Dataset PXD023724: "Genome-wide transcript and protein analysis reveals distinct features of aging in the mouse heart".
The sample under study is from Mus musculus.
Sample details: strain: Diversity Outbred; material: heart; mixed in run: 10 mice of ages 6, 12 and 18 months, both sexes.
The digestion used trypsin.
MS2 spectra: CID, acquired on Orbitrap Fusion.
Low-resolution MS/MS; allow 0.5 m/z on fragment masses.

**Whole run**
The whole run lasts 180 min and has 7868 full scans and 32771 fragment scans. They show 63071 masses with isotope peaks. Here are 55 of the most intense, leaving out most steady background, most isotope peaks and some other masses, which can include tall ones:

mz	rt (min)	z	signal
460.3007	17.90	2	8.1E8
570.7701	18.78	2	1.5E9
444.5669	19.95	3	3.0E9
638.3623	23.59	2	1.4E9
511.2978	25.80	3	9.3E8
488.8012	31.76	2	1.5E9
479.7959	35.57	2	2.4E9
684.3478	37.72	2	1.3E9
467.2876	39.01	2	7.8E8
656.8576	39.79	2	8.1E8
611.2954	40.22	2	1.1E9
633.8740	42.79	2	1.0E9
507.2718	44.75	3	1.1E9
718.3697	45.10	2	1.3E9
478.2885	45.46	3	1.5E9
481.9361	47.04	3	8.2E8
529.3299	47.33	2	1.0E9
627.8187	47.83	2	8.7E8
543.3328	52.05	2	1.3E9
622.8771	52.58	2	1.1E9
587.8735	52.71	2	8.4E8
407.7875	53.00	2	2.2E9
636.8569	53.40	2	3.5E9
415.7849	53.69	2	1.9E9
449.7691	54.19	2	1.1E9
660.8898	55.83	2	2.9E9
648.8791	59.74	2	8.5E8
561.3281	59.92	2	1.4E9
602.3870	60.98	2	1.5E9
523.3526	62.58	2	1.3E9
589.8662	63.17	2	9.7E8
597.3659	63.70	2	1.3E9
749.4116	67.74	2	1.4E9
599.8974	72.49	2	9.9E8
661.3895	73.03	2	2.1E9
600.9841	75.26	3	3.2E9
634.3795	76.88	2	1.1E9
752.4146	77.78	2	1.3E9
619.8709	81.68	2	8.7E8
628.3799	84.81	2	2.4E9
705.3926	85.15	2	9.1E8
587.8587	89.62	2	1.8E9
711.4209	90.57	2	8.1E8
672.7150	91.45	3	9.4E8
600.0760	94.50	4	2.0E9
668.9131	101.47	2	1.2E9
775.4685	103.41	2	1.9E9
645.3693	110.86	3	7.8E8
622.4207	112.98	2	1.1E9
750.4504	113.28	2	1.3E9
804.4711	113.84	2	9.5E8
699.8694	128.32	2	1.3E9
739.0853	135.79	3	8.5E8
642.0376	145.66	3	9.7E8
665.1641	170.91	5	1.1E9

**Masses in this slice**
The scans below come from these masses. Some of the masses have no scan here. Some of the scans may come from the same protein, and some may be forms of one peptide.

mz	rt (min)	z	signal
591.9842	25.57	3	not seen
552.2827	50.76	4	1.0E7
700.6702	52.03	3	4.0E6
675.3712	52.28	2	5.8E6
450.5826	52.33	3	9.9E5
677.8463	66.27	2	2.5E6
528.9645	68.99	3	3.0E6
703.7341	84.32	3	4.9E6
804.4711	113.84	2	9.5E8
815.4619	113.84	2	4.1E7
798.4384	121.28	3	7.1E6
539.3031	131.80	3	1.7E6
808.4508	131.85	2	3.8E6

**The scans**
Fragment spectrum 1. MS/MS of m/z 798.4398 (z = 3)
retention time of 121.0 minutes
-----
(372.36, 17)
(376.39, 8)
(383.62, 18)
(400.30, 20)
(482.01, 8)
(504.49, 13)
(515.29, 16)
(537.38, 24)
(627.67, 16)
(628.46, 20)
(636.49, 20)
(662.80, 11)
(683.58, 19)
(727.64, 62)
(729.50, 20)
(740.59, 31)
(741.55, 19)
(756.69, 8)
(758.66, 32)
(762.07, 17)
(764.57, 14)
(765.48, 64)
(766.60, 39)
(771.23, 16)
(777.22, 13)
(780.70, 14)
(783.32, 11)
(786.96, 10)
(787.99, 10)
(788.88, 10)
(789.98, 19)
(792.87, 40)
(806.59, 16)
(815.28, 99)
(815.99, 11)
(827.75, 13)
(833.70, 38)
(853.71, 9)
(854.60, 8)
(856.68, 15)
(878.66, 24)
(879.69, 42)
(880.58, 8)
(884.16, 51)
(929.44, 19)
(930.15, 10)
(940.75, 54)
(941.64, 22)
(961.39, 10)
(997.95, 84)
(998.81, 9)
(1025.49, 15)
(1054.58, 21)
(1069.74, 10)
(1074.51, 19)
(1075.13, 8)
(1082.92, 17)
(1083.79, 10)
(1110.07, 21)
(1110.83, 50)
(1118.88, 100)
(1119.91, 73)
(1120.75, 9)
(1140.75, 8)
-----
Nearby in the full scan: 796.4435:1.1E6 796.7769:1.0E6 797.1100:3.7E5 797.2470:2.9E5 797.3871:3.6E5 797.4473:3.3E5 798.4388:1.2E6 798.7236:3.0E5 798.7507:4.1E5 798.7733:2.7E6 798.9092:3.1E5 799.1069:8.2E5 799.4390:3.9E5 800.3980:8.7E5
Match: unknown

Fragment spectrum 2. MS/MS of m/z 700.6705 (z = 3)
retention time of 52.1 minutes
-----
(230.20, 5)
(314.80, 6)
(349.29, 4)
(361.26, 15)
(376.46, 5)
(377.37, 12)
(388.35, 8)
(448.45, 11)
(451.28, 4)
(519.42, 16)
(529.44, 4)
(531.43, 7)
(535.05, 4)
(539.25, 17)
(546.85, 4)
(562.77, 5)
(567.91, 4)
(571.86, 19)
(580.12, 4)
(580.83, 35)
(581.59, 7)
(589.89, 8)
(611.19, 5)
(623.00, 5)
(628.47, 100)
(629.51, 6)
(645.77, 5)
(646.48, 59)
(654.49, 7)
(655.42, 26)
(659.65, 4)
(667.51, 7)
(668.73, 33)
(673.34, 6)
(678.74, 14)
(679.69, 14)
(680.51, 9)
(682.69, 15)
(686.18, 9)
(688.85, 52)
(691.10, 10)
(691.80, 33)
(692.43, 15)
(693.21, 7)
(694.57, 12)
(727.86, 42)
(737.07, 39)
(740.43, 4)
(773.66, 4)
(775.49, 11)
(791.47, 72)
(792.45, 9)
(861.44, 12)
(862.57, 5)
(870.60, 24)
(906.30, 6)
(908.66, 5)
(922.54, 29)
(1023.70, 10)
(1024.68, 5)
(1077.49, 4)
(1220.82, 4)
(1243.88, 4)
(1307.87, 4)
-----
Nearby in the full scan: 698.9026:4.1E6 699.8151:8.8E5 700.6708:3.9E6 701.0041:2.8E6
Match: (tmt)-ANNVM(ox)SGGTTMYPGIADR
Confidence: very high
Competing matches: none in contention
Protein: Actin, alpha skeletal muscle (Acta1, P68134)
Interpreted peaks: 361.26 -> y3, 531.43 -> y5, 791.47 -> y7, 922.54 -> y8, 1023.70 -> y9, 562.77 -> y10++, 529.44 -> b3, 775.49 -> b5, 388.35 -> b5++, 1077.49 -> b9, 539.25 -> b9++, 589.89 -> b10++, 655.42 -> b11++, 870.60 -> b15++, 654.49 -> y13-H2O++, 580.83 -> b10-H2O++, 646.48 -> b11-H2O++, 861.44 -> b15-H2O++, 628.47 -> y6 or b4, 727.86 -> b12-H2O++ or y14-H2O++, 737.07 -> y14++ or b12++, 792.45 -> y7 M+1, 1024.68 -> y9 M+1

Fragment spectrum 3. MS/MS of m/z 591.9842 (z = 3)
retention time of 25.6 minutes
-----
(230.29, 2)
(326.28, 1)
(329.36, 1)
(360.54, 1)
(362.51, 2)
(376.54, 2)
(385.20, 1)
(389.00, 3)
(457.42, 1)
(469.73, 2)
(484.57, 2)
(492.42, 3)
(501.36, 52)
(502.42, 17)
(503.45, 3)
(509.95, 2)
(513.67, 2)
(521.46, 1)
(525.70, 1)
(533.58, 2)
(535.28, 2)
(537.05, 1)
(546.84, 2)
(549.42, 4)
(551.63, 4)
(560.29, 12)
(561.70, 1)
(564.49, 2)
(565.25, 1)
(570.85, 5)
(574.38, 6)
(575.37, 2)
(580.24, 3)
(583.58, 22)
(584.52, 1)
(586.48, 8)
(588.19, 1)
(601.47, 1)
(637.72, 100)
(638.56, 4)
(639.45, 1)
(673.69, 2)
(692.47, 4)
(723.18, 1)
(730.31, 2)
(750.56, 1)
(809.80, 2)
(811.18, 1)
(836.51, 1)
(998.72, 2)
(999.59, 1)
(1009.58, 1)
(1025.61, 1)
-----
Match: (tmt)-VQYRPVEGDPQTR
Confidence: moderate
Competing matches: none in contention
Protein: Single Ig IL-1-related receptor (Sigirr, Q9JLZ8), if the peptide is right
Interpreted peaks: 501.36 -> y4, 389.00 -> b4++, 551.63 -> b7++, 637.72 -> b9++, 570.85 -> b8-H2O++, 502.42 -> y4 M+1

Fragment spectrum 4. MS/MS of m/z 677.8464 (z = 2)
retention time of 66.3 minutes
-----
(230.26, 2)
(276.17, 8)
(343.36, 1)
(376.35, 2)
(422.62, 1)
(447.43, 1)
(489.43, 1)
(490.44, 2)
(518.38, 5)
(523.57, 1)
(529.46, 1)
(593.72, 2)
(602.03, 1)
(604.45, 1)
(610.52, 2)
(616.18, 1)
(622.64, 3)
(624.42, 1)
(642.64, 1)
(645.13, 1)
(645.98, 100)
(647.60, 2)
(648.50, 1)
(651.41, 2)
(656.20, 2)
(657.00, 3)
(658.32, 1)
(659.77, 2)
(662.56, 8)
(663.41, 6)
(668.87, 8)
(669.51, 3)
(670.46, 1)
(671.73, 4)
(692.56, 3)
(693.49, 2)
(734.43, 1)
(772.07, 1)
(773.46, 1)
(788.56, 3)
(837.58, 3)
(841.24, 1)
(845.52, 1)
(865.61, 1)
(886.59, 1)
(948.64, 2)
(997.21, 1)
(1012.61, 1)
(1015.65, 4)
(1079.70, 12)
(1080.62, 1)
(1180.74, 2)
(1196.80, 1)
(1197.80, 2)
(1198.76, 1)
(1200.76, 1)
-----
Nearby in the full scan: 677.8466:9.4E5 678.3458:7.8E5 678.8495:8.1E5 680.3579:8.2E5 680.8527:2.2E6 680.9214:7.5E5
Match: (tmt)-LM(ox)MSELETR
Confidence: high
Competing matches: none in contention
Protein: Adenylate kinase 4, mitochondrial (Ak4, Q9WUR9)
Interpreted peaks: 276.17 -> y2, 518.38 -> y4, 647.60 -> y5, 837.58 -> b5, 1079.70 -> b7, 668.87 -> parent-H2O++, 648.50 -> y5 M+1, 1080.62 -> b7 M+1

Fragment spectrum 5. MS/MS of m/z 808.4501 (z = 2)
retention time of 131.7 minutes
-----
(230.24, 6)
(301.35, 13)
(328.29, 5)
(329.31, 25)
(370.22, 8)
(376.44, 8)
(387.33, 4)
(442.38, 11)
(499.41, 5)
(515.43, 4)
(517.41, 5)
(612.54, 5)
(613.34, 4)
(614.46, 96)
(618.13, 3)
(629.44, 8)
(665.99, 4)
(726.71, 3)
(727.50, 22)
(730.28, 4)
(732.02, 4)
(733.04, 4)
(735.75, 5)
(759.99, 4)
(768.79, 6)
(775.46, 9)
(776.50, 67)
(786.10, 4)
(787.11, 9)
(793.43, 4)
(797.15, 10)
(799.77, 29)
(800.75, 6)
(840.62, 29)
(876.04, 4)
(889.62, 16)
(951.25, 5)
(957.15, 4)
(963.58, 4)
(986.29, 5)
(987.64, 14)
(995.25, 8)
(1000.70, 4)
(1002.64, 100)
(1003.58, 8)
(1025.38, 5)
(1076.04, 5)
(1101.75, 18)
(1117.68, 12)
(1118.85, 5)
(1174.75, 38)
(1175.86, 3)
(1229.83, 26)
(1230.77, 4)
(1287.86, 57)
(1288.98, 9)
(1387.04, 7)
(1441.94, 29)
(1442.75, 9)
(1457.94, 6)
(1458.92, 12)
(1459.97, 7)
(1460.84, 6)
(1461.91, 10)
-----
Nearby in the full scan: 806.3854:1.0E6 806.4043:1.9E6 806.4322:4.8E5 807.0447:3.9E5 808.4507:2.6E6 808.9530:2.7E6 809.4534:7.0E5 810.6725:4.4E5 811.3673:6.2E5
Match: (tmt)-VLGDLIFNQPDR
Confidence: very high
Competing matches: none in contention
Protein: Dephospho-CoA kinase domain-containing protein (Dcakd, Q8BHC4)
Interpreted peaks: 387.33 -> y3, 515.43 -> y4, 629.44 -> y5, 776.50 -> y6, 889.62 -> y7, 1002.64 -> y8, 1117.68 -> y9, 1174.75 -> y10, 1287.86 -> y11, 329.31 -> b1, 442.38 -> b2, 499.41 -> b3, 614.46 -> b4, 727.50 -> b5, 840.62 -> b6, 987.64 -> b7, 1101.75 -> b8, 1229.83 -> b9, 1441.94 -> b11, 370.22 -> y3-NH3, 301.35 -> a1, 799.77 -> parent-H2O++, 1003.58 -> y8 M+1, 1118.85 -> y9 M+1, 1175.86 -> y10 M+1, 1230.77 -> b9 M+1, 1288.98 -> y11 M+1, 1442.75 -> b11 M+1

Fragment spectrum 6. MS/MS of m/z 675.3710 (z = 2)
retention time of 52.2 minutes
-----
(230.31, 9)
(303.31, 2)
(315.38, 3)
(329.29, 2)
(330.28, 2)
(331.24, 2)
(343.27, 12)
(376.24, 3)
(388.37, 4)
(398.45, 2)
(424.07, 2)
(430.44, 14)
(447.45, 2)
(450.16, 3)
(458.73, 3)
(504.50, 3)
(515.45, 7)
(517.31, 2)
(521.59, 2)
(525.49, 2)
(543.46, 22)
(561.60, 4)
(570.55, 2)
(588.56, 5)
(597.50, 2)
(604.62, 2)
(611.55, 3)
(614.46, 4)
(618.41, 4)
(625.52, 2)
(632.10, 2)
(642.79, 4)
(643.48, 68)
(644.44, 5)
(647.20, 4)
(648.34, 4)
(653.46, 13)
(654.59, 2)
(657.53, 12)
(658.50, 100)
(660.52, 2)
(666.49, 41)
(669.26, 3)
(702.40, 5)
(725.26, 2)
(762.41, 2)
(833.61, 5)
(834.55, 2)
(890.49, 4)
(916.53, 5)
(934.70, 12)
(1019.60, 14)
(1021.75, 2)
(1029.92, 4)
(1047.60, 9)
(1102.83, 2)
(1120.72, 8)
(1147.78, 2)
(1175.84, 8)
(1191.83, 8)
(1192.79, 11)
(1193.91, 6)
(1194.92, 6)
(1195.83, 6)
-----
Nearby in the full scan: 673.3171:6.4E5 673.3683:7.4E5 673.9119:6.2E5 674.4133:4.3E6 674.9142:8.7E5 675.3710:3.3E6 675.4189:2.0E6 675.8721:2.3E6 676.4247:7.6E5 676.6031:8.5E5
Match: (tmt)-TGSLNMTLQR
Confidence: very high
Competing matches: none in contention
Protein: PDZ and LIM domain protein 5 (Pdlim5, Q8CI51)
Interpreted peaks: 517.31 -> y4, 762.41 -> y6, 1019.60 -> y9, 388.37 -> b2, 588.56 -> b4, 702.40 -> b5, 833.61 -> b6, 934.70 -> b7, 1047.60 -> b8, 1175.84 -> b9, 398.45 -> y3-H2O, 570.55 -> b4-H2O, 916.53 -> b7-H2O, 447.45 -> a3, 666.49 -> parent-H2O++, 834.55 -> b6 M+1

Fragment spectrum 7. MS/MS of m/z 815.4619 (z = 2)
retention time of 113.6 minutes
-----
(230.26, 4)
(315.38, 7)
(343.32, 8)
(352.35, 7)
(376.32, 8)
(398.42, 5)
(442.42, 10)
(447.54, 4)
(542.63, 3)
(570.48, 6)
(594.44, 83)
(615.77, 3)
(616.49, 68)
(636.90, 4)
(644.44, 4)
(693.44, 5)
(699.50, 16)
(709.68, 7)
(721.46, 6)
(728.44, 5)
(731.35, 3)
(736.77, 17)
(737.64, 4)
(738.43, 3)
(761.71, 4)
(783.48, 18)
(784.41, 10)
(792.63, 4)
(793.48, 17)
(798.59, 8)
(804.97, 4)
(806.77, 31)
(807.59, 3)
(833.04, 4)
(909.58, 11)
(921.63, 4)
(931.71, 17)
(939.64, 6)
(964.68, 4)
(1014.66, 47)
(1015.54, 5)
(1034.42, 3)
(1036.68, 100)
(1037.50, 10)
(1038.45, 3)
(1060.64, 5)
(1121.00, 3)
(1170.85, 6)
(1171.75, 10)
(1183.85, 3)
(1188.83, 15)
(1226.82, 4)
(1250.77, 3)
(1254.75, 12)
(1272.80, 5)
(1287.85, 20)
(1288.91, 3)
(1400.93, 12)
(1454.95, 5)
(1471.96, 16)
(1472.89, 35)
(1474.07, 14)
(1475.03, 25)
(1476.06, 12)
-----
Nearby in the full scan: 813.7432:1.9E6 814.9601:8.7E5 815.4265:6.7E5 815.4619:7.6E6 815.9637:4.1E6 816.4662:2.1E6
Match: (tmt)-LVQEVTDFAK(tmt) and a sodium ion in place of a proton (+21.982 Da), position not fixed by the fragments
Confidence: high
Competing matches: none in contention
Protein: Albumin (Alb, P07724)
Interpreted peaks: 376.32 -> y1, 447.54 -> y2, 594.44 -> y3, 909.58 -> y6, 1060.64 -> y7, 1188.83 -> y8, 1287.85 -> y9, 644.44 -> y9++, 343.32 -> b1, 442.42 -> b2, 570.48 -> b3, 721.46 -> b4, 921.63 -> b6, 1036.68 -> b7, 1183.85 -> b8, 1254.75 -> b9, 793.48 -> y5-NH3, 1171.75 -> y8-NH3, 315.38 -> a1, 693.44 -> a4, 1226.82 -> a9, 806.77 -> parent-H2O++, 1037.50 -> b7 M+1, 1288.91 -> y9 M+1

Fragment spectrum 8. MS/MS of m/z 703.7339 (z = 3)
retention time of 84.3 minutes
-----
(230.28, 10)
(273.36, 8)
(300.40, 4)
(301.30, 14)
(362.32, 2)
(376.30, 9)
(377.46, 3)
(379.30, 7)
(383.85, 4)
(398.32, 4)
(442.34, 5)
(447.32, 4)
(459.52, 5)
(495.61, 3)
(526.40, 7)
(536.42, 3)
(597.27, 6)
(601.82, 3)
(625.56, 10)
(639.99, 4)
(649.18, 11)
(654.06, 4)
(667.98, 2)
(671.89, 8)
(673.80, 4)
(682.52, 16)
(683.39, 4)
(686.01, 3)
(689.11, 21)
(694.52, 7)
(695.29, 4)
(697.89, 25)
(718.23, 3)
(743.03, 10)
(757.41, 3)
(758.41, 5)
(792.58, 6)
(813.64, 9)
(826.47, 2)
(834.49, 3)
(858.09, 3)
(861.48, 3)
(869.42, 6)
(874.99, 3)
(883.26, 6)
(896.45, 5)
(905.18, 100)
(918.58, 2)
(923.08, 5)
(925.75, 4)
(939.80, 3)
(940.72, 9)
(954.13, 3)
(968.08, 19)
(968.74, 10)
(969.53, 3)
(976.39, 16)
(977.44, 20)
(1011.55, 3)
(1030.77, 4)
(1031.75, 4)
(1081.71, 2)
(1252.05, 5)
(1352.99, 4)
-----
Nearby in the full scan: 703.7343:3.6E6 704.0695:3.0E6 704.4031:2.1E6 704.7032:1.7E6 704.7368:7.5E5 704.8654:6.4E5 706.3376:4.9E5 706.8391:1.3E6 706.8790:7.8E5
Match: (tmt)-APQVSTPTLVEAARNLGR
Confidence: very high
Competing matches: none in contention
Protein: Albumin (Alb, P07724)
Interpreted peaks: 459.52 -> y4, 230.28 -> y4++, 757.41 -> y7, 649.18 -> y12++, 743.03 -> y14++, 792.58 -> y15++, 905.18 -> y17++, 301.30 -> b1, 398.32 -> b2, 526.40 -> b3, 625.56 -> b4, 813.64 -> b6, 1011.55 -> b8, 1352.99 -> b11, 883.26 -> b15++, 939.80 -> b16++, 968.08 -> b17++, 442.34 -> y4-NH3, 694.52 -> b5-H2O, 273.36 -> a1, 697.89 -> parent-H2O+++

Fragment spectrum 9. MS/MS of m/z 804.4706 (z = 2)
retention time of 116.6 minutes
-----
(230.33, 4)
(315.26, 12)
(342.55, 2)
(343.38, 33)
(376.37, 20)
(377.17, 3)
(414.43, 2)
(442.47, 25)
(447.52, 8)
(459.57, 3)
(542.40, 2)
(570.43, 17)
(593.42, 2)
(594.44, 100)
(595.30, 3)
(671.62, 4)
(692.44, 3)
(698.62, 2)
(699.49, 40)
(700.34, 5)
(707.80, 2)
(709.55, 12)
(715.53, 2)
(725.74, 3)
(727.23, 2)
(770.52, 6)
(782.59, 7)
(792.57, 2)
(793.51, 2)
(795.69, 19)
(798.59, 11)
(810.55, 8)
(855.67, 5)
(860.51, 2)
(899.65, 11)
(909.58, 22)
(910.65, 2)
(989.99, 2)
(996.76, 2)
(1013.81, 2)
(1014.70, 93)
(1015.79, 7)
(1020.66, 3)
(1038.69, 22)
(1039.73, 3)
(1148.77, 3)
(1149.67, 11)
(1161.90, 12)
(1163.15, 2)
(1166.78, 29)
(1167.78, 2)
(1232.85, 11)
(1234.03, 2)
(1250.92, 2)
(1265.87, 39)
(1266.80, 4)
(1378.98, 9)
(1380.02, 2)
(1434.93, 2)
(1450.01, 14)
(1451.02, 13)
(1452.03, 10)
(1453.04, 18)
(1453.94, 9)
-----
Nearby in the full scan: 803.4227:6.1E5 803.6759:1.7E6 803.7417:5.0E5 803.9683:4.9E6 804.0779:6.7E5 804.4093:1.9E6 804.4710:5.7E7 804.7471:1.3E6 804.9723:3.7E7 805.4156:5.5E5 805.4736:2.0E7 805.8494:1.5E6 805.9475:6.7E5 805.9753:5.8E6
Against scan 7, this peptide measures about 21.98 Da lighter. Shared peaks include scan 7's b1, b2, b3, y1, y2, y3 and y6. Moved by the same mass: scan 7's b4 to 699.49, b6 to 899.65, b7 to 1014.70, b8 to 1161.90, b9 to 1232.85.
Match: (tmt)-LVQEVTDFAK(tmt)
Confidence: very high
Competing matches: none in contention
Protein: Albumin (Alb, P07724)
Interpreted peaks: 376.37 -> y1, 447.52 -> y2, 594.44 -> y3, 709.55 -> y4, 810.55 -> y5, 909.58 -> y6, 1038.69 -> y7, 1166.78 -> y8, 1265.87 -> y9, 343.38 -> b1, 442.47 -> b2, 570.43 -> b3, 699.49 -> b4, 798.59 -> b5, 899.65 -> b6, 1014.70 -> b7, 1161.90 -> b8, 1232.85 -> b9, 692.44 -> y4-NH3, 792.57 -> y5-H2O, 1020.66 -> y7-H2O, 1148.77 -> y8-H2O, 1149.67 -> y8-NH3, 996.76 -> b7-H2O, 315.26 -> a1, 414.43 -> a2, 542.40 -> a3, 671.62 -> a4, 770.52 -> a5, 795.69 -> parent-H2O++, 377.17 -> y1 M+1, 595.30 -> y3 M+1, 700.34 -> b4 M+1, 910.65 -> y6 M+1, 1015.79 -> b7 M+1, 1039.73 -> y7 M+1, 1167.78 -> y8 M+1, 1234.03 -> b9 M+1, 1266.80 -> y9 M+1

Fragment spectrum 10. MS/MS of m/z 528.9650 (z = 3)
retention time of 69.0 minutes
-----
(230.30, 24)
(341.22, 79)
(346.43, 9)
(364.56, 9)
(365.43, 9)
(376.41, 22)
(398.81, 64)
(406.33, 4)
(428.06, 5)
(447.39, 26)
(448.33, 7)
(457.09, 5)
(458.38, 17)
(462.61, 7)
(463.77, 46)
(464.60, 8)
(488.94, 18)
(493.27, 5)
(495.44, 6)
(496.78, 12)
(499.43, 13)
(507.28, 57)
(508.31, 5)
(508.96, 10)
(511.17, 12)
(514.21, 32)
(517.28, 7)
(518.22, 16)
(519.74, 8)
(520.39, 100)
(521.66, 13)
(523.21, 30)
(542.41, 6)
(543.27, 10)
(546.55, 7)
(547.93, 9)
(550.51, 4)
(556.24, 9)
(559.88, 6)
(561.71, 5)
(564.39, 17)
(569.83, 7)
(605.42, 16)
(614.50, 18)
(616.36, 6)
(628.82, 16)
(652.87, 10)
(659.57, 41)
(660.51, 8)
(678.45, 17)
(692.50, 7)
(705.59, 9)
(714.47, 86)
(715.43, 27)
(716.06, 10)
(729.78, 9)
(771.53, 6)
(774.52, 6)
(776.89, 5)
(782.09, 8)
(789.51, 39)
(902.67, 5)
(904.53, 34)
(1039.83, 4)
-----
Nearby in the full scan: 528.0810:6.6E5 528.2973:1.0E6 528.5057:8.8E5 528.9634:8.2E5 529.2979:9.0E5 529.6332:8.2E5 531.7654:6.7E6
Match: (tmt)-VETTEDLVAK(tmt) with a sodium ion in place of a proton (+21.982 Da); the site is not settled
Confidence: high
Competing matches: none in contention
Protein: Electron transfer flavoprotein subunit beta (Etfb, Q9DCW4)
Interpreted peaks: 376.41 -> y1, 447.39 -> y2, 546.55 -> y3, 659.57 -> y4, 398.81 -> y5++, 514.21 -> y7++, 564.39 -> y8++, 628.82 -> y9++, 458.38 -> b2, 789.51 -> b5, 520.39 -> b7++, 569.83 -> b8++, 605.42 -> b9++, 771.53 -> b5-H2O, 523.21 -> parent-H2O+++, 448.33 -> y2 M+1

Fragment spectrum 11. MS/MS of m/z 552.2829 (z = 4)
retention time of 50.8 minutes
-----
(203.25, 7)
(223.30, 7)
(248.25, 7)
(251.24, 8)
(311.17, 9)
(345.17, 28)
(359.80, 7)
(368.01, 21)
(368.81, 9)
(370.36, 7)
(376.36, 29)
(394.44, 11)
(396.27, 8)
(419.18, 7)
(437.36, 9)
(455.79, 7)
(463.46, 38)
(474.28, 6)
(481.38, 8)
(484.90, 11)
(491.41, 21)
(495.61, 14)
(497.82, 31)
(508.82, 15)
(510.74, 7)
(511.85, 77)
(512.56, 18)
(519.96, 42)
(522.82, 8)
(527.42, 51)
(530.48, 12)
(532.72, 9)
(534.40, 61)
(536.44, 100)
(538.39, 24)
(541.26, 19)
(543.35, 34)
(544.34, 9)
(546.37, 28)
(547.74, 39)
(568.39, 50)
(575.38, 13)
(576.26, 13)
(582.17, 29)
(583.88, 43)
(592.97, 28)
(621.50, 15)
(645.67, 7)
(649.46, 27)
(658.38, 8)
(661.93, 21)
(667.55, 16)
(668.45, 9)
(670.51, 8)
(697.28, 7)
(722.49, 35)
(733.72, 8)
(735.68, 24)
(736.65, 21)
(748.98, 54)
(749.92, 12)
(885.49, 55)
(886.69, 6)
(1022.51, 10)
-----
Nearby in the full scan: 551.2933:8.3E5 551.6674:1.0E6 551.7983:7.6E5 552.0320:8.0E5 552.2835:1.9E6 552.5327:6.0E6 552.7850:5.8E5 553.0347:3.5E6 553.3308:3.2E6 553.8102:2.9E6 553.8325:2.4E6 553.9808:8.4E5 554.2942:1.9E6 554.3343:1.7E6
Match: (tmt)-N(deam)TEFYHIPTHSDASK(tmt)
Confidence: very high
Competing matches: none in contention
Protein: PDZ and LIM domain protein 5 (Pdlim5, Q8CI51)
Interpreted peaks: 376.36 -> y1, 463.46 -> y2, 534.40 -> y3, 649.46 -> y4, 437.36 -> y6++, 536.44 -> y8++, 592.97 -> y9++, 621.50 -> y14+++, 345.17 -> b1, 575.38 -> b3, 722.49 -> b4, 885.49 -> b5, 1022.51 -> b6, 511.85 -> b6++, 568.39 -> b7++, 667.55 -> b9++, 519.96 -> b11+++, 658.38 -> b9-H2O++, 886.69 -> b5 M+1

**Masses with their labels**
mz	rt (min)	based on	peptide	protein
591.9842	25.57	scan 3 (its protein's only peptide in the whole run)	(tmt)-VQYRPVEGDPQTR (uncertain)	Sigirr, if the peptide is right (rests on one peptide)
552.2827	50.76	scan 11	(tmt)-N(deam)TEFYHIPTHSDASK(tmt)	Pdlim5
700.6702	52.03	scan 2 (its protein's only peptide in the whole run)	(tmt)-ANNVM(ox)SGGTTMYPGIADR	Acta1 (rests on one peptide)
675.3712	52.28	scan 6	(tmt)-TGSLNMTLQR	Pdlim5
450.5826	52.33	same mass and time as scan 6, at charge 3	(tmt)-TGSLNMTLQR	Pdlim5
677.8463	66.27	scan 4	(tmt)-LM(ox)MSELETR	Ak4
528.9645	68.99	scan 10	(tmt)-VETTEDLVAK(tmt) with a sodium ion in place of a proton (+21.982 Da); the site is not settled	Etfb
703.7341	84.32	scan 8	(tmt)-APQVSTPTLVEAARNLGR	Alb
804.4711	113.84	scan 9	(tmt)-LVQEVTDFAK(tmt)	Alb
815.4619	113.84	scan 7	(tmt)-LVQEVTDFAK(tmt) plus a sodium ion in place of a proton (+21.982 Da), site not determined	Alb
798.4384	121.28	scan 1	unknown	-
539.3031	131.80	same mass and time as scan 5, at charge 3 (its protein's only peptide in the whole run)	(tmt)-VLGDLIFNQPDR	Dcakd (rests on one peptide)
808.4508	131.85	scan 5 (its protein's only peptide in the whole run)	(tmt)-VLGDLIFNQPDR	Dcakd (rests on one peptide)

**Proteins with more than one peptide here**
- Scans 6 and 11: 2 peptides of PDZ and LIM domain protein 5 (Pdlim5, Q8CI51). These scans cover residues 74-83 and 247-261 of its 591 residues.
- Scans 7, 8 and 9: 2 peptides of Albumin (Alb, P07724). These scans cover residues 66-75 and 439-456 of its 608 residues.